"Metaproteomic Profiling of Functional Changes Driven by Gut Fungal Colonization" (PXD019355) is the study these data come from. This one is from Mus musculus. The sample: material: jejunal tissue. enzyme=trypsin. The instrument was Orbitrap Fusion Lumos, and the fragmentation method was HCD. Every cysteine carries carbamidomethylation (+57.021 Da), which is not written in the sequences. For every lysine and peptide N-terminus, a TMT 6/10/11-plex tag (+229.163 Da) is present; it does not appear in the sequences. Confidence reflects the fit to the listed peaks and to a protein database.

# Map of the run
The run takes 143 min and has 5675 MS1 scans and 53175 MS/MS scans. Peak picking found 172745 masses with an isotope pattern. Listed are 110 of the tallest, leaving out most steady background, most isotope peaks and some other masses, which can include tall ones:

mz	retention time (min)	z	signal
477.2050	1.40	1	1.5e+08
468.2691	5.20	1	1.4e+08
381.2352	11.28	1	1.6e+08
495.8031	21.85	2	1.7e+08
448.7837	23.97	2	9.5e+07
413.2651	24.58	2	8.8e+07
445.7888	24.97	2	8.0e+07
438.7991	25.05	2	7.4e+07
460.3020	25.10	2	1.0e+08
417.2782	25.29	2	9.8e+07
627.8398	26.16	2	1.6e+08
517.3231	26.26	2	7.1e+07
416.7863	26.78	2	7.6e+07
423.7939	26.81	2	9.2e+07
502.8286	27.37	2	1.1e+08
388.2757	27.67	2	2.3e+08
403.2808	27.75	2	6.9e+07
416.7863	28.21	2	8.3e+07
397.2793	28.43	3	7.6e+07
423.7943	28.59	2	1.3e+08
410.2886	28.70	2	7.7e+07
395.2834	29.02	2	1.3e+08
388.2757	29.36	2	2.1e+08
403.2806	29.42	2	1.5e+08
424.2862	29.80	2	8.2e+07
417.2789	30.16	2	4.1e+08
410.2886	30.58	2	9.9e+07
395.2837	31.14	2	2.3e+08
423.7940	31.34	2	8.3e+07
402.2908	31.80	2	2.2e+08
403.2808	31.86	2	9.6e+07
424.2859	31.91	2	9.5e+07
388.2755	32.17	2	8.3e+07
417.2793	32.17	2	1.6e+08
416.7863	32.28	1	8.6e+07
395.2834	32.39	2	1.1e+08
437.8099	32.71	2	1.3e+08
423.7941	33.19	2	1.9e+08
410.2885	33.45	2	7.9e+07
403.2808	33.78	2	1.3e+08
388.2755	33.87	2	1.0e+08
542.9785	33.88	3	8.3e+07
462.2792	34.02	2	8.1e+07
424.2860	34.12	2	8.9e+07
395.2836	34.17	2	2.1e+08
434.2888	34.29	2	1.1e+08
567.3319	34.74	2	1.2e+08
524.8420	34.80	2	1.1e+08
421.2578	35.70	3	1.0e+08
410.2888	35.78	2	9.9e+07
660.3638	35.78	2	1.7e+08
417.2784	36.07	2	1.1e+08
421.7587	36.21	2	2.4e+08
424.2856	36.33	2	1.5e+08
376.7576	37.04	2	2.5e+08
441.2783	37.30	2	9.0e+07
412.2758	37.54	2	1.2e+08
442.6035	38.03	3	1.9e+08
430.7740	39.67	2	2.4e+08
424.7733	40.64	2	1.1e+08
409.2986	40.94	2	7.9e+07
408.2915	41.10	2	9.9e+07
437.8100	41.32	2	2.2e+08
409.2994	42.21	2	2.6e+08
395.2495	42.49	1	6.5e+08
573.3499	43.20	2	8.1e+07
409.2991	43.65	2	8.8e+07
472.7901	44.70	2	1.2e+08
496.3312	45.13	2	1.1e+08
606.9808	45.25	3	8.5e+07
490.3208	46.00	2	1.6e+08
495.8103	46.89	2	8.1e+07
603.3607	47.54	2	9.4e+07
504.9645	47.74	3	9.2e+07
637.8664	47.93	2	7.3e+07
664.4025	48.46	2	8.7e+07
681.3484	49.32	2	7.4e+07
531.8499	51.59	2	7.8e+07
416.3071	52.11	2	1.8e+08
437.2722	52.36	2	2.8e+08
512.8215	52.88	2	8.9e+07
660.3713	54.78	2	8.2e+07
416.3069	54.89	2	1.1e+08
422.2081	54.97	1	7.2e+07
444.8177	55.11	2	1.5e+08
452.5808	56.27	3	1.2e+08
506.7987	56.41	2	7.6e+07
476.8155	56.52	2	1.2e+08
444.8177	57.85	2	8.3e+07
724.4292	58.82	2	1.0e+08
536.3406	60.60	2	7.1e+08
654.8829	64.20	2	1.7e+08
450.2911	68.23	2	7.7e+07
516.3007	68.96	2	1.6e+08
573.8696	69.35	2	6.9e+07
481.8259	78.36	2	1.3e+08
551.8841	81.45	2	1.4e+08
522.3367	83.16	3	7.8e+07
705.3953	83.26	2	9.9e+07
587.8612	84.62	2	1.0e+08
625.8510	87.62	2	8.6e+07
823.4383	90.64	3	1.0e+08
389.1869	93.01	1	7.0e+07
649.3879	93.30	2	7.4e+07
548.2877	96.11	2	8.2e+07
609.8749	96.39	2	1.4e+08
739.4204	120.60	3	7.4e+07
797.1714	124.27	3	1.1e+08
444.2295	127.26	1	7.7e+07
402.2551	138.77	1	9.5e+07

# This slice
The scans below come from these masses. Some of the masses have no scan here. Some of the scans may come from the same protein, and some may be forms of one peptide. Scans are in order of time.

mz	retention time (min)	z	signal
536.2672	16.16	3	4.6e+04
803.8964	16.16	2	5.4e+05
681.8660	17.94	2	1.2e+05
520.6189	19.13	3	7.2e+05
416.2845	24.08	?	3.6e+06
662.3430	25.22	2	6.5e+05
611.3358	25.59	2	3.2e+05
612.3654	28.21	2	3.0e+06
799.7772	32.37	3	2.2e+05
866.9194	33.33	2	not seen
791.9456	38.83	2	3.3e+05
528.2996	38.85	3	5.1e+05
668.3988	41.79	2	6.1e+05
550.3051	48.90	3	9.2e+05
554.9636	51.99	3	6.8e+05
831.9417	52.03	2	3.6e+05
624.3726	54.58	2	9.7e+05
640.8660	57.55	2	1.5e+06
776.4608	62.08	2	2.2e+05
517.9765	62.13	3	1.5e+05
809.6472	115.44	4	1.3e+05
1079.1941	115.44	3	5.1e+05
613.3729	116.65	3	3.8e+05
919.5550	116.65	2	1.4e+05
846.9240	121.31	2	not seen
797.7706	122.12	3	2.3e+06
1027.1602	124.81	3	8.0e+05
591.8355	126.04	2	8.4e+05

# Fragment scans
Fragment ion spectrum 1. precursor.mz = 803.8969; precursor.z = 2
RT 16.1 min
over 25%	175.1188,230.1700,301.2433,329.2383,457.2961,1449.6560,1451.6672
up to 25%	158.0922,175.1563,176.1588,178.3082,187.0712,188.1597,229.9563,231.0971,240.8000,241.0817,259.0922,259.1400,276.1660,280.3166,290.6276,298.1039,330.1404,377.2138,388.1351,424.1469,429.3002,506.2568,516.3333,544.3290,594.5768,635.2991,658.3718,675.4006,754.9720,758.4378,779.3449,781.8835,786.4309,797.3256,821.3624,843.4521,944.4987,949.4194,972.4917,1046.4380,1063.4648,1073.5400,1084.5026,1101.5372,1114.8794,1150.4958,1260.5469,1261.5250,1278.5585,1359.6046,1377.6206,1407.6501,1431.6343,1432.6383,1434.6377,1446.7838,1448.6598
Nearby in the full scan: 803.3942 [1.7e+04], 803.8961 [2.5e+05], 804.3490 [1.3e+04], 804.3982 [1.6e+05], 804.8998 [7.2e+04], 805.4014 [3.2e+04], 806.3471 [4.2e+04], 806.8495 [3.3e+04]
Fragment annotation:
| m/z | ion |
|---|---|
| 175.12 | y1 +R |
| 276.17 | y2 +T |
| 377.21 | y3 +T |
| 506.26 | y4 +E |
| 635.30 | y5 +E |
| 821.36 | y7 +GE |
| 949.42 | y8 +Q |
| 1063.46 | y9 +N |
| 1150.50 | y10 +S |
| 1278.56 | y11 +Q |
| 329.24 | b1 +V |
| 457.30 | b2 +Q |
| 544.33 | b3 +S |
| 658.37 | b4 +N |
| 786.43 | b5 +Q |
| 843.45 | b6 +G |
| 972.49 | b7 +E |
| 1101.54 | b8 +E |
| 158.09 | y1-NH3 |
| 259.14 | y2-NH3 |
| 1046.44 | y9-NH3 |
| 1260.55 | y11-H2O |
| 1261.53 | y11-NH3 |
| 1084.50 | b8-NH3 |
| 301.24 | a1 |
| 429.30 | a2 |
| 516.33 | a3 |
| 758.44 | a5 |
| 944.50 | a7 |
| 1073.54 | a8 |
| 187.07 | int GE |
| 231.10 | int ET |
| 241.08 | int EE-H2O |
| 259.09 | int EE |
| 330.14 | int QSN |
| 388.14 | int EEE |
| 230.17 | cleaved tag |
Sequence: VQSNQGEEETTR
Reliability: firm, 99%
Next best: -
Source protein: Thioredoxin-like protein 1 (Txnl1, Q8CDN6)

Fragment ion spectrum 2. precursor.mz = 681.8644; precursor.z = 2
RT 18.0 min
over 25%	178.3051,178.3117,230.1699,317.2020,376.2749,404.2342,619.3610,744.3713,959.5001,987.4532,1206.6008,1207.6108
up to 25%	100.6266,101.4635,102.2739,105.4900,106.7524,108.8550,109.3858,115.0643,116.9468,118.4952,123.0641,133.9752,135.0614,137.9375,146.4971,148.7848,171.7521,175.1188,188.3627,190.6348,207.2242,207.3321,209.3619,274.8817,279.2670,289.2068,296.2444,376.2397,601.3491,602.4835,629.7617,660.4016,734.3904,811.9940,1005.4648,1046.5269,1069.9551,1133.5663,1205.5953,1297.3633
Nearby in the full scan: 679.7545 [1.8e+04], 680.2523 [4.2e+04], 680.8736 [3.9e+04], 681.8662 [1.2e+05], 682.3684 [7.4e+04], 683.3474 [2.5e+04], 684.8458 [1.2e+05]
Fragment annotation:
| m/z | ion |
|---|---|
| 376.27 | y1 +K |
| 619.36 | y3 +QD |
| 734.39 | y4 +D |
| 959.50 | y6 +PQ |
| 1046.53 | y7 +S |
| 317.20 | b1 +S |
| 404.23 | b2 +S |
| 744.37 | b5 +PQD |
| 987.45 | b7 +QD |
| 601.35 | y3-H2O |
| 289.21 | a1 |
| 376.24 | a2 |
| 230.17 | cleaved tag |
Sequence: SSPQDQDK
Reliability: good, 95%
Next best: -
Source protein: Transmembrane 6 superfamily member 2 (Tm6sf2, Q8R1J1)

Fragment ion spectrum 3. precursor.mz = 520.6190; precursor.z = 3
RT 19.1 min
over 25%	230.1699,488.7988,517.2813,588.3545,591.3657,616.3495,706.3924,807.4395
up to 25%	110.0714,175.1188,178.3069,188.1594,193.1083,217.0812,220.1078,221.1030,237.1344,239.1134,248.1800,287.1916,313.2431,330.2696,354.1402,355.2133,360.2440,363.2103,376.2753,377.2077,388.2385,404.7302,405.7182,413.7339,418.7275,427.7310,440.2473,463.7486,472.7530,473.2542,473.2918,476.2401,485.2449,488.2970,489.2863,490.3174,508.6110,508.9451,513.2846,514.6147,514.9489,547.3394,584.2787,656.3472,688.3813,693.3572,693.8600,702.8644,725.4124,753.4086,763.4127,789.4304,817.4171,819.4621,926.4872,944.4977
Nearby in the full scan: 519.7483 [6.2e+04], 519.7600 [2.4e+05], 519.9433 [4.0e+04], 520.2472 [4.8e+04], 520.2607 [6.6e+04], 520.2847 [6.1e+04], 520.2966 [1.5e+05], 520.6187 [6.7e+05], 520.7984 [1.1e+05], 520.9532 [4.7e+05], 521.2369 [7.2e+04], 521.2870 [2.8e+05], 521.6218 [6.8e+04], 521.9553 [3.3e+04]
Fragment annotation:
| m/z | ion |
|---|---|
| 376.28 | y1 +K |
| 490.32 | y2 +N |
| 591.37 | y3 +T |
| 706.39 | y4 +D |
| 807.44 | y5 +T |
| 944.50 | y6 +H |
| 472.75 | y6²⁺ |
| 287.19 | b1 +G |
| 388.24 | b2 +T |
| 517.28 | b3 +E |
| 616.35 | b4 +V |
| 753.41 | b5 +H |
| 377.21 | b5²⁺ |
| 427.73 | b6²⁺ +T |
| 485.24 | b7²⁺ +D |
| 473.29 | y2-NH3 |
| 688.38 | y4-H2O |
| 789.43 | y5-H2O |
| 926.49 | y6-H2O |
| 463.75 | y6-H2O²⁺ |
| 513.28 | y7-H2O²⁺ |
| 418.73 | b6-H2O²⁺ |
| 476.24 | b7-H2O²⁺ |
| 584.28 | b9-NH3²⁺ |
| 360.24 | a2 |
| 489.29 | a3 |
| 588.35 | a4 |
| 725.41 | a5 |
| 514.61 | prec-H2O³⁺ |
| 217.08 | int TD |
| 221.10 | int HT-H2O |
| 237.13 | int VH |
| 239.11 | int HT |
| 354.14 | int HTD |
| 110.07 | imm(H) |
| 230.17 | cleaved tag |
| 514.95 | prec-H2O³⁺ isotope |
Sequence: GTEVHTDTNK
Reliability: firm, 99%
Next best: -
Source protein: Chloride intracellular channel protein 1 (Clic1, Q9Z1Q5)

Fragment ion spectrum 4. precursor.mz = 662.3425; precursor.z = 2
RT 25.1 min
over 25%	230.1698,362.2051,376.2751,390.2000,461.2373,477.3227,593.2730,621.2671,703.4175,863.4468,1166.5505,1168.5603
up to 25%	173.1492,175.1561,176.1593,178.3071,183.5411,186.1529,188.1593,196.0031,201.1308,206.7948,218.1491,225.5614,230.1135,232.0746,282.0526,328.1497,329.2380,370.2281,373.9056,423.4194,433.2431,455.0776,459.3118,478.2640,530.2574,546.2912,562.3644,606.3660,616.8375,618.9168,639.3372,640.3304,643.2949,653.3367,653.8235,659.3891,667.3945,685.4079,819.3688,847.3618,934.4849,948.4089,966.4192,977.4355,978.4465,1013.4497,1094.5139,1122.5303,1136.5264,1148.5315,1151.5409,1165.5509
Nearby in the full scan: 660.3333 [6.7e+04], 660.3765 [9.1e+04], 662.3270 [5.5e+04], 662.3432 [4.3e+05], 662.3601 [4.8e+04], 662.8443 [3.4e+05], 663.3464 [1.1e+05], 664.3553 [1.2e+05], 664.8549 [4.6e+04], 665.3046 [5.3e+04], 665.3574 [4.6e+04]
Fragment annotation:
| m/z | ion |
|---|---|
| 376.28 | y1 +K |
| 477.32 | y2 +T |
| 606.37 | y3 +E |
| 703.42 | y4 +P |
| 863.45 | y5 +C |
| 934.48 | y6 +A |
| 390.20 | b1 +C |
| 461.24 | b2 +A |
| 621.27 | b3 +C |
| 847.36 | b5 +PE |
| 948.41 | b6 +T |
| 459.31 | y2-H2O |
| 685.41 | y4-H2O |
| 362.21 | a1 |
| 433.24 | a2 |
| 593.27 | a3 |
| 819.37 | a5 |
| 653.34 | prec-H2O²⁺ |
| 653.82 | prec-NH3²⁺ |
| 232.07 | int AC |
| 328.15 | int PET |
| 230.17 | cleaved tag |
Sequence: CACPETK
Reliability: firm, 99%
Next best: -
Source protein: Cytochrome c oxidase copper chaperone (Cox17, P56394)

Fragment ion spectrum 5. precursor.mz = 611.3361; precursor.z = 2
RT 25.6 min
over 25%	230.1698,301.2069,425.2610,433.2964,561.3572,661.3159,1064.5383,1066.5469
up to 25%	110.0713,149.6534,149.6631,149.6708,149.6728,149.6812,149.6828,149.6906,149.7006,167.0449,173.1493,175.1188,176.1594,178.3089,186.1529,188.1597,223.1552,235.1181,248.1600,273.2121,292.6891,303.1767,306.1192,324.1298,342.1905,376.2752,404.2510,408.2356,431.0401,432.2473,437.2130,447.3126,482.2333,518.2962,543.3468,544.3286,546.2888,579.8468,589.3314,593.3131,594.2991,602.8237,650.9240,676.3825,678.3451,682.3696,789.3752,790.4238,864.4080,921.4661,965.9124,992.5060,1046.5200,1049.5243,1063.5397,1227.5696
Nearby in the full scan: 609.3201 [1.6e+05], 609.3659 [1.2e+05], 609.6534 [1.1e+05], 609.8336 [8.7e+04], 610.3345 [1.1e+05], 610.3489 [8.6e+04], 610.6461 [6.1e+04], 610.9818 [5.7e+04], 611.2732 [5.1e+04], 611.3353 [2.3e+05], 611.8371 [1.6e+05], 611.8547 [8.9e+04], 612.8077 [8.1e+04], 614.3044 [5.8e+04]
Fragment annotation:
| m/z | ion |
|---|---|
| 376.28 | y1 +K |
| 433.30 | y2 +G |
| 561.36 | y3 +Q |
| 676.38 | y4 +D |
| 790.42 | y5 +N |
| 921.47 | y6 +M |
| 301.21 | b1 +A |
| 432.25 | b2 +M |
| 546.29 | b3 +N |
| 661.32 | b4 +D |
| 789.38 | b5 +Q |
| 543.35 | y3-H2O |
| 544.33 | y3-NH3 |
| 273.21 | a1 |
| 404.25 | a2 |
| 518.30 | a3 |
| 602.82 | prec-NH3²⁺ |
| 230.17 | cleaved tag |
Sequence: AMNDQGK
Reliability: firm, 99%
Next best: -
Source protein: Prostaglandin E synthase 2 (Ptges2, Q8BWM0)

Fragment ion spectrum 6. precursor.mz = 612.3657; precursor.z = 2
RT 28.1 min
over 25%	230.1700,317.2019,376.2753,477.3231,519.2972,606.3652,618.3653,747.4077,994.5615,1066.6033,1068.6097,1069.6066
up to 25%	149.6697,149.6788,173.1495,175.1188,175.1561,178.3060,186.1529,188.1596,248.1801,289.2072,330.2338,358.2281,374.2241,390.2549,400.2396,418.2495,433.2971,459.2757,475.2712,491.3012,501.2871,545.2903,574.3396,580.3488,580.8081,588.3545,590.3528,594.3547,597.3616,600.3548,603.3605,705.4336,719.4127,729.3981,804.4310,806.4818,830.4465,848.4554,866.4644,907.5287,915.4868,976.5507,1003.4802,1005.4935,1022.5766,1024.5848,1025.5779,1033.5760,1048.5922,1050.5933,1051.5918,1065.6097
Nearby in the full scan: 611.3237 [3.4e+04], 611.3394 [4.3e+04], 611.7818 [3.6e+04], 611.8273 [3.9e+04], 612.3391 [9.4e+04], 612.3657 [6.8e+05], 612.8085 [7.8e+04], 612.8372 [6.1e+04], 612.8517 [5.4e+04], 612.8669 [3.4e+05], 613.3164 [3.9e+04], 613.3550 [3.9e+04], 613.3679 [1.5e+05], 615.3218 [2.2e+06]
Fragment annotation:
| m/z | ion |
|---|---|
| 376.28 | y1 +K |
| 477.32 | y2 +T |
| 606.37 | y3 +E |
| 705.43 | y4 +V |
| 806.48 | y5 +T |
| 907.53 | y6 +T |
| 317.20 | b1 +S |
| 418.25 | b2 +T |
| 519.30 | b3 +T |
| 618.37 | b4 +V |
| 747.41 | b5 +E |
| 848.46 | b6 +T |
| 588.35 | y3-H2O |
| 400.24 | b2-H2O |
| 501.29 | b3-H2O |
| 600.35 | b4-H2O |
| 729.40 | b5-H2O |
| 830.45 | b6-H2O |
| 289.21 | a1 |
| 390.25 | a2 |
| 491.30 | a3 |
| 719.41 | a5 |
| 603.36 | prec-H2O²⁺ |
| 230.17 | cleaved tag |
Sequence: STTVETK
Reliability: firm, 99%
Next best: -
Source protein: Rab GDP dissociation inhibitor beta (Gdi2, Q61598)

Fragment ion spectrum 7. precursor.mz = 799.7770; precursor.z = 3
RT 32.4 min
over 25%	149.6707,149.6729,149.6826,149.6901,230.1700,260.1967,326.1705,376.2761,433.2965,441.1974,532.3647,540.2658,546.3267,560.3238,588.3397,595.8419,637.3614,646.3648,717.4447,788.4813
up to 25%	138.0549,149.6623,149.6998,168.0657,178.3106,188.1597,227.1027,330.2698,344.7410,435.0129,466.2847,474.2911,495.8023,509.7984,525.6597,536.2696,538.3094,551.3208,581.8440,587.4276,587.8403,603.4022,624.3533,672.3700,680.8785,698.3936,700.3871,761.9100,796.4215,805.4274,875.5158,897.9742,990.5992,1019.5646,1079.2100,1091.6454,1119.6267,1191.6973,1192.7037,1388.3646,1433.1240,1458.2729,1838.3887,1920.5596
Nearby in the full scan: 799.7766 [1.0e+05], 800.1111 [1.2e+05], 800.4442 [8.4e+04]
Fragment annotation:
| m/z | ion |
|---|---|
| 376.28 | y1 +K |
| 433.30 | y2 +G |
| 532.36 | y3 +V |
| 603.40 | y4 +A |
| 717.44 | y6 +GG |
| 788.48 | y7 +A |
| 875.52 | y8 +S |
| 1019.56 | y10 +SG |
| 587.43 | b1 +K |
| 466.28 | b5²⁺ |
| 509.80 | b6²⁺ +S |
| 1119.63 | b7 +T |
| 560.32 | b7²⁺ |
| 595.84 | b8²⁺ +A |
| 646.36 | b9²⁺ +T |
| 761.91 | b12²⁺ +SSG |
| 805.43 | b13²⁺ +S |
| 897.97 | b16²⁺ +AGG |
| 551.32 | b7-H2O²⁺ |
| 637.36 | b9-H2O²⁺ |
| 680.88 | b10-H2O²⁺ |
| 796.42 | b13-H2O²⁺ |
| 1091.65 | a7 |
| 230.17 | cleaved tag |
Sequence: KEGTGSTATSSGSAGGAVGK
Reliability: firm, 99%
Next best: -
Source protein: Eukaryotic translation initiation factor 3 subunit H (Eif3h, Q91WK2)

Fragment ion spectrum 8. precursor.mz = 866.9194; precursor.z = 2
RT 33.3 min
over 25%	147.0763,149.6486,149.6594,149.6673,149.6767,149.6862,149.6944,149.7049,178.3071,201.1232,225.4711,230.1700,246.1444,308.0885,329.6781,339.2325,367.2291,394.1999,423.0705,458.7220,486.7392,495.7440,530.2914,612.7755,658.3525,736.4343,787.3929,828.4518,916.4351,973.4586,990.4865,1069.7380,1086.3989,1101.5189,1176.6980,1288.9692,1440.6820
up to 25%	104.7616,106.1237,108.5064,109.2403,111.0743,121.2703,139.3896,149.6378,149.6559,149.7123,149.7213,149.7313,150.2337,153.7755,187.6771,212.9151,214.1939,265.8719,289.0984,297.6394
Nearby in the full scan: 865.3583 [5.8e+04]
Fragment annotation:
| m/z | ion |
|---|---|
| 147.08 | y1 +Q |
| 246.14 | y2 +V |
| 367.23 | b1 +H |
| 530.29 | b2 +Y |
| 658.35 | b3 +Q |
| 787.39 | b4 +E |
| 916.44 | b5 +E |
| 973.46 | b6 +G |
| 1101.52 | b7 +Q |
| 339.23 | a1 |
| 230.17 | cleaved tag |
Sequence: HYQEEGQGTEVVQ
Reliability: firm, 99%
Next best: -
Source protein: Eukaryotic translation initiation factor 3 subunit H (Eif3h, Q91WK2)

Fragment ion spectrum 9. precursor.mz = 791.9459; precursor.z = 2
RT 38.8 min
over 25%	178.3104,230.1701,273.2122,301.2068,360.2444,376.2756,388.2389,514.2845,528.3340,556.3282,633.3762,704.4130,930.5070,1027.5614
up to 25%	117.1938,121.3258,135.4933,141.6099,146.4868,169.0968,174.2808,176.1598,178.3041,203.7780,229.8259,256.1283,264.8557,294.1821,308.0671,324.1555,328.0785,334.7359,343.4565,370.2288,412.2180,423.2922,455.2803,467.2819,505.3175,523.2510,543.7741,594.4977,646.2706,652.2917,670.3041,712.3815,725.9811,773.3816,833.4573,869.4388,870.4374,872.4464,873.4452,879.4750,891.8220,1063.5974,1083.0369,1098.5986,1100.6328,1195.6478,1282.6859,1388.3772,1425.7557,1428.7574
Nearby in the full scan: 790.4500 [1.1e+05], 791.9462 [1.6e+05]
Fragment annotation:
| m/z | ion |
|---|---|
| 376.28 | y1 +K |
| 505.32 | y2 +E |
| 633.38 | y3 +Q |
| 704.41 | y4 +A |
| 833.46 | y5 +E |
| 930.51 | y6 +P |
| 1027.56 | y7 +P |
| 514.28 | y7²⁺ |
| 1098.60 | y8 +A |
| 1195.65 | y9 +P |
| 1282.69 | y10 +S |
| 301.21 | b1 +A |
| 388.24 | b2 +S |
| 556.33 | b4 +PA |
| 879.48 | b7 +PPE |
| 370.23 | b2-H2O |
| 467.28 | b3-H2O |
| 273.21 | a1 |
| 360.24 | a2 |
| 528.33 | a4 |
| 169.10 | int PA |
| 256.13 | int SPA |
| 324.16 | int PPE |
| 523.25 | int PPEAQ |
| 652.29 | int PPEAQE |
| 230.17 | cleaved tag |
Sequence: ASPAPPEAQEK
Reliability: firm, 99%
Next best: -
Source protein: Cytochrome c oxidase copper chaperone (Cox17, P56394)

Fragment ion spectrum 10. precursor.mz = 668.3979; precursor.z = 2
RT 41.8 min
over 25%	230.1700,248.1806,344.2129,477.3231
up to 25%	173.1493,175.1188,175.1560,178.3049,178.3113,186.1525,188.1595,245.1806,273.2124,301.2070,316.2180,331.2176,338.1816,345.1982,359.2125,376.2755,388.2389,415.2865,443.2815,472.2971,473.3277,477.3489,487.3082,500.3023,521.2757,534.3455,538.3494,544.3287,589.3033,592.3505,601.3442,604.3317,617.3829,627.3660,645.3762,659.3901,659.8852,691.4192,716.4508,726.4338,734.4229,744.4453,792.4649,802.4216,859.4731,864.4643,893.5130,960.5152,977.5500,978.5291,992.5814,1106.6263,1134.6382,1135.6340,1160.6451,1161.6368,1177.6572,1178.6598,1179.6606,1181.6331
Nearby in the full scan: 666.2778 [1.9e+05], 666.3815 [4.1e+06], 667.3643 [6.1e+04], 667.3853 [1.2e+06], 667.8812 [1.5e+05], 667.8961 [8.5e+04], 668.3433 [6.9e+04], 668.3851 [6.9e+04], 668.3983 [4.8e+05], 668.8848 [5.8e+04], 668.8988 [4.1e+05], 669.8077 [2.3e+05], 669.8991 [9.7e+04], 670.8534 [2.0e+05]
Fragment annotation:
| m/z | ion |
|---|---|
| 376.28 | y1 +K |
| 477.32 | y2 +T |
| 592.35 | y3 +D |
| 691.42 | y4 +V |
| 792.46 | y5 +T |
| 893.51 | y6 +T |
| 992.58 | y7 +V |
| 344.21 | b1 +N |
| 443.28 | b2 +V |
| 544.33 | b3 +T |
| 645.38 | b4 +T |
| 744.45 | b5 +V |
| 859.47 | b6 +D |
| 960.52 | b7 +T |
| 627.37 | b4-H2O |
| 726.43 | b5-H2O |
| 316.22 | a1 |
| 415.29 | a2 |
| 617.38 | a4 |
| 716.45 | a5 |
| 659.39 | prec-H2O²⁺ |
| 659.89 | prec-NH3²⁺ |
| 230.17 | cleaved tag |
Sequence: NVTTVDTK
Reliability: firm, 99%
Next best: -
Source protein: Chloride intracellular channel protein 1 (Clic1, Q9Z1Q5)

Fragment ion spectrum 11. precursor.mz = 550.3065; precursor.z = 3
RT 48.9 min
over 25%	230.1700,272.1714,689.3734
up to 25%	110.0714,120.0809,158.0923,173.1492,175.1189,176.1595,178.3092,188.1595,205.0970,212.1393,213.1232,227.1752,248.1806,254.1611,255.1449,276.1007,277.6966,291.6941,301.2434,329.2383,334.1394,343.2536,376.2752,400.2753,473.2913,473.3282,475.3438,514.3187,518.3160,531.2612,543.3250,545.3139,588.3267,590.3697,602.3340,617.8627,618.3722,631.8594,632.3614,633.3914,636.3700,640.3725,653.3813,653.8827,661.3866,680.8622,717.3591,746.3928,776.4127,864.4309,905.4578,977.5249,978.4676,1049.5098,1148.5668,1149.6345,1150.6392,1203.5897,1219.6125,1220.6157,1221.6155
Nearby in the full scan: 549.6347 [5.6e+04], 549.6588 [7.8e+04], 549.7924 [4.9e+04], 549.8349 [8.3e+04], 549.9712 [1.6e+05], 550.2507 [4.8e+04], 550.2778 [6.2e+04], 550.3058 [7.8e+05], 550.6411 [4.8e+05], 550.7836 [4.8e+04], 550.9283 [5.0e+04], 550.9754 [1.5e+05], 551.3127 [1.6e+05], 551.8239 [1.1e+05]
Fragment annotation:
| m/z | ion |
|---|---|
| 175.12 | y1 +R |
| 272.17 | y2 +P |
| 329.24 | b1 +V |
| 400.28 | b2 +A |
| 514.32 | b3 +N |
| 661.39 | b4 +F |
| 776.41 | b5 +D |
| 905.46 | b6 +E |
| 631.86 | b7²⁺ +K |
| 689.37 | b8²⁺ +D |
| 158.09 | y1-NH3 |
| 254.16 | y2-H2O |
| 255.14 | y2-NH3 |
| 680.86 | b8-NH3²⁺ |
| 301.24 | a1 |
| 633.39 | a4 |
| 473.29 | int KD |
| 602.33 | int DEK |
| 717.36 | int DEKD |
| 120.08 | imm(F) |
| 230.17 | cleaved tag |
| 632.36 | b7²⁺ isotope |
Sequence: VANFDEKDPR
Reliability: firm, 99%
Next best: -
Source protein: Rab GDP dissociation inhibitor beta (Gdi2, Q61598)

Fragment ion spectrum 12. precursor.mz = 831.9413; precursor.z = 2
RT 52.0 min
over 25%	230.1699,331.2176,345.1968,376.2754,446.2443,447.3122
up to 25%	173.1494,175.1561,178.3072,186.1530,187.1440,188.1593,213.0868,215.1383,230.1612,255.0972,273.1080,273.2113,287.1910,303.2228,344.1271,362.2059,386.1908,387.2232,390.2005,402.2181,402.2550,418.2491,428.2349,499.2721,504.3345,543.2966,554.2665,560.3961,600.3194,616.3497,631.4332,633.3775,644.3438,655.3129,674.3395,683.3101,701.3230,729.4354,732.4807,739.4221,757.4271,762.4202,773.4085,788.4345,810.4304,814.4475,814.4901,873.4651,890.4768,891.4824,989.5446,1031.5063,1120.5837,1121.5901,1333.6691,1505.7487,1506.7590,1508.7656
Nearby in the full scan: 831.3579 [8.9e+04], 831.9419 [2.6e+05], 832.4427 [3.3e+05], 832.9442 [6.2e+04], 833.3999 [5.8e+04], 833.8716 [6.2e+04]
Fragment annotation:
| m/z | ion |
|---|---|
| 376.28 | y1 +K |
| 504.33 | y2 +Q |
| 633.38 | y3 +E |
| 762.42 | y4 +E |
| 890.48 | y5 +Q |
| 989.54 | y6 +V |
| 1120.58 | y7 +M |
| 331.22 | b1 +T |
| 543.30 | b3 +PD |
| 674.34 | b4 +M |
| 773.41 | b5 +V |
| 616.35 | y3-NH3 |
| 303.22 | a1 |
| 344.13 | int PDM |
| 230.17 | cleaved tag |
Sequence: TPDMVQEEQK
Reliability: good, 90%
Next best: TDPMVQEEQK, speculative, 5%
These differ by one swap of neighbours.
Source protein: Transmembrane 6 superfamily member 2 (Tm6sf2, Q8R1J1)

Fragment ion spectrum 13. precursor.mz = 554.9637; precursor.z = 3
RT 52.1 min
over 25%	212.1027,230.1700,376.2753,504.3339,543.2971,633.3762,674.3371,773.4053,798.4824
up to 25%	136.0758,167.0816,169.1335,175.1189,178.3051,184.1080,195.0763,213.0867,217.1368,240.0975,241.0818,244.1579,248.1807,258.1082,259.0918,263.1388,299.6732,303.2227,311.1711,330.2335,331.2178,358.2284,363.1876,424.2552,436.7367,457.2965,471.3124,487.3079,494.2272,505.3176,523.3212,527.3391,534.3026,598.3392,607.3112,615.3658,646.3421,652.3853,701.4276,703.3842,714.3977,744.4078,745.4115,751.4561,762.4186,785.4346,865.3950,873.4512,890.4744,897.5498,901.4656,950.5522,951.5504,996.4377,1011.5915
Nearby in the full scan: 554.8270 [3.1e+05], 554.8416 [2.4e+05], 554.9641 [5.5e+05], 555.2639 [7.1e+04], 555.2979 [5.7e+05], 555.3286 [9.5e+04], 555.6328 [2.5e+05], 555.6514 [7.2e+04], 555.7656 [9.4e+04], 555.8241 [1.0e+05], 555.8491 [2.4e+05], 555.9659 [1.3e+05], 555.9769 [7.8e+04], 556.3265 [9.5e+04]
The same neutral mass as scan 12, at another charge and at about the same time. Shared peaks include scan 12's b3, b4, b5, y1, y2, y3, y4 and y5.
Fragment annotation:
| m/z | ion |
|---|---|
| 376.28 | y1 +K |
| 504.33 | y2 +Q |
| 633.38 | y3 +E |
| 762.42 | y4 +E |
| 890.47 | y5 +Q |
| 331.22 | b1 +T |
| 543.30 | b3 +PD |
| 674.34 | b4 +M |
| 773.41 | b5 +V |
| 901.47 | b6 +Q |
| 487.31 | y2-NH3 |
| 244.16 | y2-NH3²⁺ |
| 615.37 | y3-H2O |
| 744.41 | y4-H2O |
| 873.45 | y5-NH3 |
| 436.74 | y5-H2O²⁺ |
| 303.22 | a1 |
| 646.34 | a4 |
| 745.41 | a5 |
| 213.09 | int PD |
| 240.10 | int QE-H2O |
| 241.08 | int EE-H2O |
| 258.11 | int QE |
| 259.09 | int EE |
| 230.17 | cleaved tag |
Sequence: TPDMVQEEQK
Reliability: firm, 99%
Next best: -
Source protein: Transmembrane 6 superfamily member 2 (Tm6sf2, Q8R1J1)

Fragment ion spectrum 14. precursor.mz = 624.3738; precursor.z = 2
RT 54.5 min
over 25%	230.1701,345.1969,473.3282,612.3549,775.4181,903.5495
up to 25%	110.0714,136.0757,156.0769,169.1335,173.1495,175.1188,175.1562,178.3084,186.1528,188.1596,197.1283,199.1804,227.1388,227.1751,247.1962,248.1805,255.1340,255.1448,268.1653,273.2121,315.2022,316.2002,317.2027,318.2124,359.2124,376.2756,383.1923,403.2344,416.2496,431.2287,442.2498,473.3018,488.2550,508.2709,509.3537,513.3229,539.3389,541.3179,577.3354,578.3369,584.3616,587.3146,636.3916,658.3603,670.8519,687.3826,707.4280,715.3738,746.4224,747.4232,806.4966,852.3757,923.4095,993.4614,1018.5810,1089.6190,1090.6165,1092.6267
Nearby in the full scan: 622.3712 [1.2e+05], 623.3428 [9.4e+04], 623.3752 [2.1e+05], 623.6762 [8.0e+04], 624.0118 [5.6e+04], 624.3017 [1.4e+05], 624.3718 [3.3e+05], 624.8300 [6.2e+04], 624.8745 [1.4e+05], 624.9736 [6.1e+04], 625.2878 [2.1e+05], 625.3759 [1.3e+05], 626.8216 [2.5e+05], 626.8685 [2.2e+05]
Fragment annotation:
| m/z | ion |
|---|---|
| 376.28 | y1 +K |
| 473.33 | y2 +P |
| 636.39 | y3 +Y |
| 707.43 | y4 +A |
| 806.50 | y5 +V |
| 903.55 | y6 +P |
| 345.20 | b1 +D |
| 442.25 | b2 +P |
| 541.32 | b3 +V |
| 612.35 | b4 +A |
| 775.42 | b5 +Y |
| 317.20 | a1 |
| 513.32 | a3 |
| 584.36 | a4 |
| 747.42 | a5 |
| 169.13 | int PV-CO |
| 197.13 | int PV |
| 268.17 | int PVA |
| 431.23 | int PVAY |
| 136.08 | imm(Y) |
| 230.17 | cleaved tag |
Sequence: DPVAYPK
Reliability: firm, 99%
Next best: -
Source protein: Transmembrane 6 superfamily member 2 (Tm6sf2, Q8R1J1)

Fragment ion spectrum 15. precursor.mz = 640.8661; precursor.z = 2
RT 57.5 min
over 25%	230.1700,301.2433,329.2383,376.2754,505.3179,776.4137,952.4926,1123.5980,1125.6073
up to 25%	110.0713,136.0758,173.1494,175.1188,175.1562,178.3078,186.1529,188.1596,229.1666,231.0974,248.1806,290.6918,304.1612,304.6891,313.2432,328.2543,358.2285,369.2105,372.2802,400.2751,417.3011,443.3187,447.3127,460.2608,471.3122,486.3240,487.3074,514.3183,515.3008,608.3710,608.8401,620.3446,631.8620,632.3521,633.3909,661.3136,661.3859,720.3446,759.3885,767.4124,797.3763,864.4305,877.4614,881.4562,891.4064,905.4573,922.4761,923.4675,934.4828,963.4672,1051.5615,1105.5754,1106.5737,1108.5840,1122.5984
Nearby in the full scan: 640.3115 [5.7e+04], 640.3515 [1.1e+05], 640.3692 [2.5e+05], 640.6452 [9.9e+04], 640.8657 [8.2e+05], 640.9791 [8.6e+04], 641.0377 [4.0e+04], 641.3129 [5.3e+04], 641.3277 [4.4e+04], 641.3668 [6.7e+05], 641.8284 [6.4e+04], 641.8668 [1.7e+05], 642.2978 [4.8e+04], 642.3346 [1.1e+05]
Relative to scan 11, the neutral mass is about 368.18 Da lighter. Shared peaks include scan 11's b1, b2, b3, b4, b5 and b6.
Fragment annotation:
| m/z | ion |
|---|---|
| 376.28 | y1 +K |
| 505.32 | y2 +E |
| 620.34 | y3 +D |
| 767.41 | y4 +F |
| 881.46 | y5 +N |
| 952.49 | y6 +A |
| 329.24 | b1 +V |
| 400.28 | b2 +A |
| 514.32 | b3 +N |
| 661.39 | b4 +F |
| 776.41 | b5 +D |
| 905.46 | b6 +E |
| 487.31 | y2-H2O |
| 864.43 | y5-NH3 |
| 934.48 | y6-H2O |
| 759.39 | b5-NH3 |
| 301.24 | a1 |
| 372.28 | a2 |
| 486.32 | a3 |
| 633.39 | a4 |
| 877.46 | a6 |
| 631.86 | prec-H2O²⁺ |
| 632.35 | prec-NH3²⁺ |
| 230.17 | cleaved tag |
Sequence: VANFDEK
Reliability: firm, 99%
Next best: -
Source protein: Rab GDP dissociation inhibitor beta (Gdi2, Q61598)

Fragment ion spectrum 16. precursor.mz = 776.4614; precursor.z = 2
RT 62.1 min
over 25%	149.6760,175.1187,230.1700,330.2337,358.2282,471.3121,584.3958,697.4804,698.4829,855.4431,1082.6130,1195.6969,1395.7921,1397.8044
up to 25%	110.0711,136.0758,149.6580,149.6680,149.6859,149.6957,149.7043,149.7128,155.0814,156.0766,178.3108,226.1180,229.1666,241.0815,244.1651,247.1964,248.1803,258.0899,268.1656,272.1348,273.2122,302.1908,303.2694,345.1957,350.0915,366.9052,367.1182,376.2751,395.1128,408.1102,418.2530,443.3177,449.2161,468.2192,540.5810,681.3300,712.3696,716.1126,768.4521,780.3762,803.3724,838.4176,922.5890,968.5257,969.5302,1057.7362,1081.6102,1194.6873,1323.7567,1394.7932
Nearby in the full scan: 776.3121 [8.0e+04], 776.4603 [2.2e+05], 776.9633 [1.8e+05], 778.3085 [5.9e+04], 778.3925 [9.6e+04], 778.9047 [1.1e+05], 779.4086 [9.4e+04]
Fragment annotation:
| m/z | ion |
|---|---|
| 175.12 | y1 +R |
| 855.44 | y7 |
| 968.53 | y8 +I |
| 1081.61 | y9 +I |
| 1194.69 | y10 +I |
| 358.23 | b1 +Q |
| 471.31 | b2 +I |
| 584.40 | b3 +I |
| 697.48 | b4 +I |
| 922.59 | b6 +PQ |
| 272.13 | y2-NH3 |
| 838.42 | y7-NH3 |
| 330.23 | a1 |
| 443.32 | a2 |
| 468.22 | int PQNQ |
| 681.33 | int PQNQVN |
| 230.17 | cleaved tag |
Sequence: QIIIPQNQVNR
Reliability: firm, 99%
Next best: -
Source protein: Rab GDP dissociation inhibitor beta (Gdi2, Q61598) (or a close relative)

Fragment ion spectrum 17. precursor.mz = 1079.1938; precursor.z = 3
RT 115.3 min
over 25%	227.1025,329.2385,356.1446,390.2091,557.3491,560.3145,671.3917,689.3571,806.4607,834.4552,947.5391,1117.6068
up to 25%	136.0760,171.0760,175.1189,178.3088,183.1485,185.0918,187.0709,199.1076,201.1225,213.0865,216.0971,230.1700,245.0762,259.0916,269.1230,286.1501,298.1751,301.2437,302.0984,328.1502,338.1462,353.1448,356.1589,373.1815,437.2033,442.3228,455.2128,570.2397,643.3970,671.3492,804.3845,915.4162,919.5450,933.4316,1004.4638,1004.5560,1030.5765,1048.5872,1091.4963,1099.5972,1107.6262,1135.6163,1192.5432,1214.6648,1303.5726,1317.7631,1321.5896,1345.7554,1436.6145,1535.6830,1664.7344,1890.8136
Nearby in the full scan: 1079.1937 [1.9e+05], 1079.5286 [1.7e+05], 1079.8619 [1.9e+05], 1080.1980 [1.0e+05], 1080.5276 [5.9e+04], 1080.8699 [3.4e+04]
Fragment annotation:
| m/z | ion |
|---|---|
| 175.12 | y1 +R |
| 390.21 | y3 +SQ |
| 560.31 | y5 +GI |
| 689.36 | y6 +E |
| 804.38 | y7 +D |
| 933.43 | y8 +E |
| 1004.46 | y9 +A |
| 1091.50 | y10 +S |
| 1192.54 | y11 +T |
| 1321.59 | y12 +E |
| 1436.61 | y13 +D |
| 1535.68 | y14 +V |
| 1664.73 | y15 +E |
| 1890.81 | y17 +PE |
| 329.24 | b1 +V |
| 442.32 | b2 +L |
| 557.35 | b3 +D |
| 671.39 | b4 +N |
| 834.46 | b5 +Y |
| 947.54 | b6 +L |
| 1048.59 | b7 +T |
| 1135.62 | b8 +S |
| 1345.76 | b10 +PL |
| 286.15 | y2-NH3 |
| 373.18 | y3-NH3 |
| 671.35 | y6-H2O |
| 915.42 | y8-H2O |
| 1303.57 | y12-H2O |
| 1030.58 | b7-H2O |
| 1117.61 | b8-H2O |
| 1214.66 | b9-H2O |
| 301.24 | a1 |
| 643.40 | a4 |
| 806.46 | a5 |
| 919.55 | a6 |
| 1107.63 | a8 |
| 1317.76 | a10 |
| 185.09 | int SP |
| 187.07 | int EG |
| 199.11 | int PE-CO |
| 201.12 | int IS |
| 216.10 | int SQ |
| 227.10 | int PE |
| 245.08 | int DE |
| 259.09 | int EE |
| 298.18 | int SPL |
| 302.10 | int DEG |
| 356.14 | int PEE |
| 455.21 | int PEEV |
| 570.24 | int PEEVD |
| 136.08 | imm(Y) |
| 230.17 | cleaved tag |
Sequence: VLDNYLTSPLPEEVDETSAEDEGISQR
Reliability: firm, 99%
Next best: -
Source protein: Chloride intracellular channel protein 1 (Clic1, Q9Z1Q5)

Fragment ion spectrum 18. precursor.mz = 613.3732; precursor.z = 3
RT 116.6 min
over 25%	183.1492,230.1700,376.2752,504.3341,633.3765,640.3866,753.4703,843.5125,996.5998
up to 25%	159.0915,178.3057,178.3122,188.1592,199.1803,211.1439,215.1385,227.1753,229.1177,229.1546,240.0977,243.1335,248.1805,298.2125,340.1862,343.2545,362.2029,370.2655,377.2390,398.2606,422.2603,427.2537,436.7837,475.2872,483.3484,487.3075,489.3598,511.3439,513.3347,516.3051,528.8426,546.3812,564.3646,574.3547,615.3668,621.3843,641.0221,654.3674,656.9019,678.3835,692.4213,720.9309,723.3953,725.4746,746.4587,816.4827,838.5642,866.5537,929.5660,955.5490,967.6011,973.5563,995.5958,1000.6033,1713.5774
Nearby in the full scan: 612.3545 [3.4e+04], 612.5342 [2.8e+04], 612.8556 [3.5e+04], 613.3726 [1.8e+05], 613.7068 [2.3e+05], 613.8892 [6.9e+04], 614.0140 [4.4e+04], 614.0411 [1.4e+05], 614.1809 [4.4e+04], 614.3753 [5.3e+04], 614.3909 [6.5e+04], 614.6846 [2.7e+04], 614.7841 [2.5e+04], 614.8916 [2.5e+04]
Fragment annotation:
| m/z | ion |
|---|---|
| 376.28 | y1 +K |
| 504.33 | y2 +Q |
| 633.38 | y3 +E |
| 746.46 | y4 +I |
| 843.51 | y5 +P |
| 422.26 | y5²⁺ |
| 720.93 | y10²⁺ |
| 398.26 | b2 +PA |
| 511.34 | b3 +L |
| 640.39 | b4 +E |
| 753.47 | b5 +L |
| 866.55 | b6 +L |
| 995.60 | b7 +E |
| 487.31 | y2-NH3 |
| 615.37 | y3-H2O |
| 370.27 | a2 |
| 483.35 | a3 |
| 725.47 | a5 |
| 838.56 | a6 |
| 967.60 | a7 |
| 183.15 | int PI-CO |
| 199.18 | int LL-CO |
| 211.14 | int PI |
| 215.14 | int LE-CO |
| 227.18 | int LL |
| 243.13 | int LE |
| 340.19 | int LEP |
| 427.25 | int ALEL |
| 230.17 | cleaved tag |
Sequence: PALELLEPIEQK
Reliability: firm, 99%
Next best: -
Source protein: Rab GDP dissociation inhibitor beta (Gdi2, Q61598)

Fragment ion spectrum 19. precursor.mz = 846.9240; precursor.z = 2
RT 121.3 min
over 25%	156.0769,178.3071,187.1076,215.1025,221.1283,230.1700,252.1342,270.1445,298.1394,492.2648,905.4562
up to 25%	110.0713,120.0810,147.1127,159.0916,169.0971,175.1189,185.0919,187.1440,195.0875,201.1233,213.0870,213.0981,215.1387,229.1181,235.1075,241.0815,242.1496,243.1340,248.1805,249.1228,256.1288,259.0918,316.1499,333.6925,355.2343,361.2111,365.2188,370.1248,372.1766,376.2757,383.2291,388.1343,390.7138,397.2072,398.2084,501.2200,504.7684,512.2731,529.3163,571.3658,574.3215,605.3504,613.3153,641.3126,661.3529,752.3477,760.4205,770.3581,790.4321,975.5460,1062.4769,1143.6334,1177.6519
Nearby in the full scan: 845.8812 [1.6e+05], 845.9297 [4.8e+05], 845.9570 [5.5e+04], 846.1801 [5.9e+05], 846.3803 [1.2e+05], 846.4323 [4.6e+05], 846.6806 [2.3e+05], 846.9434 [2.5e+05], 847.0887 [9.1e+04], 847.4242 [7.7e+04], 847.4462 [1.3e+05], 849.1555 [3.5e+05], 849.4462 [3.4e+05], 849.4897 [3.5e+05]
Fragment annotation:
| m/z | ion |
|---|---|
| 156.08 | y1 +H |
| 213.10 | y2 +G |
| 492.26 | b2 +FD |
| 605.35 | b3 +L |
| 790.43 | b5 +GQ |
| 905.46 | b6 +D |
| 195.09 | y2-H2O |
| 110.07 | imm(H) |
| 120.08 | imm(F) |
| 230.17 | cleaved tag |
Sequence: FDLGQDVIDFTGH
Reliability: firm, 99%
Next best: -
Source protein: Rab GDP dissociation inhibitor beta (Gdi2, Q61598) (or a close relative)

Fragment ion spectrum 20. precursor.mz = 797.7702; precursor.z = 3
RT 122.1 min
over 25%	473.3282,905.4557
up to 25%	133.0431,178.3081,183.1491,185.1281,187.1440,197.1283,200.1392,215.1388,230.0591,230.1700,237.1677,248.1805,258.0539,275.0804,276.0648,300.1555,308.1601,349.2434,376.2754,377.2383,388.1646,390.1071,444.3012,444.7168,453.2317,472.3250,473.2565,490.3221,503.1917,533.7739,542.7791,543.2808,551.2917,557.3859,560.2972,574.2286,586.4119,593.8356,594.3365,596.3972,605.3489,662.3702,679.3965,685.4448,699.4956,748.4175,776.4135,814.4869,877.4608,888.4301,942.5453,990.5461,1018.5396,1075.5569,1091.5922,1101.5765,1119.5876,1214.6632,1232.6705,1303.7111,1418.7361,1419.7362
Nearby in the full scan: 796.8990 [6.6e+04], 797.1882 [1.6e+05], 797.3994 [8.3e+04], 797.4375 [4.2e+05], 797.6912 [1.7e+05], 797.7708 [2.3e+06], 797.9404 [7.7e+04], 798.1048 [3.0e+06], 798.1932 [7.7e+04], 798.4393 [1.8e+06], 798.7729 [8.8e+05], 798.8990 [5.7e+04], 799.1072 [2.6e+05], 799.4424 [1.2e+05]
Fragment annotation:
| m/z | ion |
|---|---|
| 376.28 | y1 +K |
| 473.33 | y2 +P |
| 237.17 | y2²⁺ |
| 586.41 | y3 +L |
| 699.50 | y4 +L |
| 377.24 | b1 +F |
| 490.32 | b2 +L |
| 605.35 | b3 +D |
| 662.37 | b4 +G |
| 776.41 | b5 +N |
| 905.46 | b6 +E |
| 1018.54 | b7 +L |
| 1119.59 | b8 +T |
| 1232.67 | b9 +L |
| 1303.71 | b10 +A |
| 1418.74 | b11 +D |
| 888.43 | b6-NH3 |
| 1101.58 | b8-H2O |
| 1214.66 | b9-H2O |
| 349.24 | a1 |
| 748.42 | a5 |
| 877.46 | a6 |
| 990.55 | a7 |
| 1091.59 | a8 |
| 185.13 | int LA |
| 187.14 | int LT-CO |
| 197.13 | int LT-H2O |
| 215.14 | int LT |
| 275.08 | int CN |
| 276.06 | int DC |
| 300.16 | int LAD |
| 388.16 | int CNL |
| 390.11 | int DCN |
| 503.19 | int DCNL |
| 133.04 | imm(C(cam)) |
| 230.17 | cleaved tag |
| 1419.74 | b11 isotope |
Sequence: FLDGNELTLADCNLLPK
Reliability: firm, 99%
Next best: -
Source protein: Chloride intracellular channel protein 1 (Clic1, Q9Z1Q5)

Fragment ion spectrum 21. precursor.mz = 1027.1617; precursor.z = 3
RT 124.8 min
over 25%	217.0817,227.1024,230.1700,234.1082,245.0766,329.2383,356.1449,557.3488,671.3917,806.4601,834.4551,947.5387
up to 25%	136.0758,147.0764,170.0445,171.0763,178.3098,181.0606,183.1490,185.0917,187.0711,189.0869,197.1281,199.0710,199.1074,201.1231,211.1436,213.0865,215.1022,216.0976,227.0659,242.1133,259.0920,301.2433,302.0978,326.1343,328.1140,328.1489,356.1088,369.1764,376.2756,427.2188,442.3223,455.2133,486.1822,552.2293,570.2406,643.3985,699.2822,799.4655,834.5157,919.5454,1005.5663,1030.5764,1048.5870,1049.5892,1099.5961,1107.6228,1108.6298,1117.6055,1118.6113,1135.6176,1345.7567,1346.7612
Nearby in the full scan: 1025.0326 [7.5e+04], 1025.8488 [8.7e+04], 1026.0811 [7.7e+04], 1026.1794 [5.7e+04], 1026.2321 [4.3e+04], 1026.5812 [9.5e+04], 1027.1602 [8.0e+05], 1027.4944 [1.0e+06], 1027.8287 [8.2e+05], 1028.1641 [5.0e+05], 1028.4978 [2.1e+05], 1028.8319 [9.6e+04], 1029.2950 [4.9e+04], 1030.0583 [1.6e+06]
Against scan 17, this peptide measures about 156.10 Da lighter. Shared peaks include scan 17's b2, b3, b4, b5, b6, b7, b8 and b10. Moved by the same mass: scan 17's y3 to 234.11 (y2 here).
Fragment annotation:
| m/z | ion |
|---|---|
| 147.08 | y1 +Q |
| 234.11 | y2 +S |
| 329.24 | b1 +V |
| 442.32 | b2 +L |
| 557.35 | b3 +D |
| 671.39 | b4 +N |
| 834.46 | b5 +Y |
| 947.54 | b6 +L |
| 1048.59 | b7 +T |
| 1135.62 | b8 +S |
| 1345.76 | b10 +PL |
| 216.10 | y2-H2O |
| 217.08 | y2-NH3 |
| 1030.58 | b7-H2O |
| 1117.61 | b8-H2O |
| 301.24 | a1 |
| 643.40 | a4 |
| 806.46 | a5 |
| 919.55 | a6 |
| 1107.62 | a8 |
| 171.08 | int TS-H2O |
| 183.15 | int PL-CO |
| 185.09 | int SP |
| 187.07 | int EG |
| 189.09 | int TS |
| 199.11 | int PE-CO |
| 201.12 | int IS |
| 211.14 | int PL |
| 215.10 | int VD |
| 227.07 | int DE-H2O |
| 227.10 | int PE |
| 245.08 | int DE |
| 259.09 | int EE |
| 302.10 | int DEG |
| 356.14 | int PEE |
| 455.21 | int PEEV |
| 570.24 | int PEEVD |
| 699.28 | int PEEVDE |
| 136.08 | imm(Y) |
| 230.17 | cleaved tag |
| 1049.59 | b7 isotope |
| 1108.63 | a8 isotope |
| 1118.61 | b8-H2O isotope |
| 1346.76 | b10 isotope |
Sequence: VLDNYLTSPLPEEVDETSAEDEGISQ
Reliability: good, 90%
Next best: -
Source protein: Chloride intracellular channel protein 1 (Clic1, Q9Z1Q5)

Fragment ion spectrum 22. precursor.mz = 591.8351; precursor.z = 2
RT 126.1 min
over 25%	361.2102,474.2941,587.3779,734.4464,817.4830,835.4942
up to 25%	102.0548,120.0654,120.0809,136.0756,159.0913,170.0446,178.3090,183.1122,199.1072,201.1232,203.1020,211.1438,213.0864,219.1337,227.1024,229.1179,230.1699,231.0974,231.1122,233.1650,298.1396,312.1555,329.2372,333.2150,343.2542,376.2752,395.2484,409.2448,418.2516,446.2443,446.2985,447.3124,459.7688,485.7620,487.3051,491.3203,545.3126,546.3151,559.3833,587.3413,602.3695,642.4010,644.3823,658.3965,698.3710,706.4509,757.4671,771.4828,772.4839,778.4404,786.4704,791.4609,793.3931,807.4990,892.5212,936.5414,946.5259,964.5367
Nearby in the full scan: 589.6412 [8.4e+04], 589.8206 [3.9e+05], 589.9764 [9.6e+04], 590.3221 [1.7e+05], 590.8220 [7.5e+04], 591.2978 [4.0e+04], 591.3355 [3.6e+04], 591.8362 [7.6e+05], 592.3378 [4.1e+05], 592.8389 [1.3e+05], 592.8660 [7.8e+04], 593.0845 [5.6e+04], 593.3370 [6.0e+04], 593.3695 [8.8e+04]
Fragment annotation:
| m/z | ion |
|---|---|
| 120.07 | y1 +T |
| 219.13 | y2 +V |
| 361.21 | b1 +M |
| 474.29 | b2 +L |
| 587.38 | b3 +L |
| 734.45 | b4 +F |
| 835.49 | b5 +T |
| 964.54 | b6 +E |
| 102.05 | y1-H2O |
| 201.12 | y2-H2O |
| 817.48 | b5-H2O |
| 946.53 | b6-H2O |
| 333.22 | a1 |
| 446.30 | a2 |
| 559.38 | a3 |
| 706.45 | a4 |
| 807.50 | a5 |
| 936.54 | a6 |
| 203.10 | int TE-CO |
| 213.09 | int TE-H2O |
| 229.12 | int EV |
| 231.10 | int TE |
| 120.08 | imm(F) |
| 230.17 | cleaved tag |
Sequence: MLLFTEVT
Reliability: firm, 99%
Next best: -
Source protein: Rab GDP dissociation inhibitor beta (Gdi2, Q61598)

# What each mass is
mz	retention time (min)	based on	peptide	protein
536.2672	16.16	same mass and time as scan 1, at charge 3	VQSNQGEEETTR	Txnl1
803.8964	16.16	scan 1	VQSNQGEEETTR	Txnl1
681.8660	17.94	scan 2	SSPQDQDK	Tm6sf2
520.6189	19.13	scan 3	GTEVHTDTNK	Clic1
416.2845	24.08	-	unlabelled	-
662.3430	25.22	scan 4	CACPETK	Cox17
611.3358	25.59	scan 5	AMNDQGK	Ptges2
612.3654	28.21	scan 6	STTVETK	Gdi2
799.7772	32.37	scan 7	KEGTGSTATSSGSAGGAVGK	Eif3h
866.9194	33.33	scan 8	HYQEEGQGTEVVQ	Eif3h
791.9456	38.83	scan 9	ASPAPPEAQEK	Cox17
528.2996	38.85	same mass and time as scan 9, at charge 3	ASPAPPEAQEK	Cox17
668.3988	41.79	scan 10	NVTTVDTK	Clic1
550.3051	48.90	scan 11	VANFDEKDPR	Gdi2
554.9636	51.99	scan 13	TPDMVQEEQK	Tm6sf2
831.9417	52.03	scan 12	TPDMVQEEQK	Tm6sf2
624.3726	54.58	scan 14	DPVAYPK	Tm6sf2
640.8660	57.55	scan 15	VANFDEK	Gdi2
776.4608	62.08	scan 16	QIIIPQNQVNR	Gdi2 (or a close relative)
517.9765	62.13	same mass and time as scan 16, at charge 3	QIIIPQNQVNR	Gdi2 (or a close relative)
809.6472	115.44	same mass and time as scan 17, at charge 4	VLDNYLTSPLPEEVDETSAEDEGISQR	Clic1
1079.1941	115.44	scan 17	VLDNYLTSPLPEEVDETSAEDEGISQR	Clic1
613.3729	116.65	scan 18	PALELLEPIEQK	Gdi2
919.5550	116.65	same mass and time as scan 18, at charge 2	PALELLEPIEQK	Gdi2
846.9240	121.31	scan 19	FDLGQDVIDFTGH	Gdi2 (or a close relative)
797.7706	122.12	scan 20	FLDGNELTLADCNLLPK	Clic1
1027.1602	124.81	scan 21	VLDNYLTSPLPEEVDETSAEDEGISQ	Clic1
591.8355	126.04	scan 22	MLLFTEVT	Gdi2

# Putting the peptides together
- Scans 2, 12, 13 and 14: 3 peptides of Transmembrane 6 superfamily member 2 (Tm6sf2, Q8R1J1). These scans cover residues 200-209, 260-266 and 368-375 of its 378 residues.
- Scans 3, 10, 17, 20 and 21: 5 peptides of Chloride intracellular channel protein 1 (Clic1, Q9Z1Q5). These scans cover residues 42-49, 70-79, 139-165 and 167-183 of its 241 residues.
- Scans 4 and 9: 2 peptides of Cytochrome c oxidase copper chaperone (Cox17, P56394). These scans cover residues 7-17 and 24-30 of its 63 residues.
- Scans 6, 11, 15, 16, 18, 19 and 22: 7 peptides of Rab GDP dissociation inhibitor beta (Gdi2, Q61598). These scans cover residues 90-97, 147-156, 175-187, 318-328, 354-360 and 368-379 of its 445 residues. 2 of the peptides could also come from a close relative.
- Scans 7 and 8: 2 peptides of Eukaryotic translation initiation factor 3 subunit H (Eif3h, Q91WK2). These scans cover residues 5-24 and 52-64 of its 352 residues.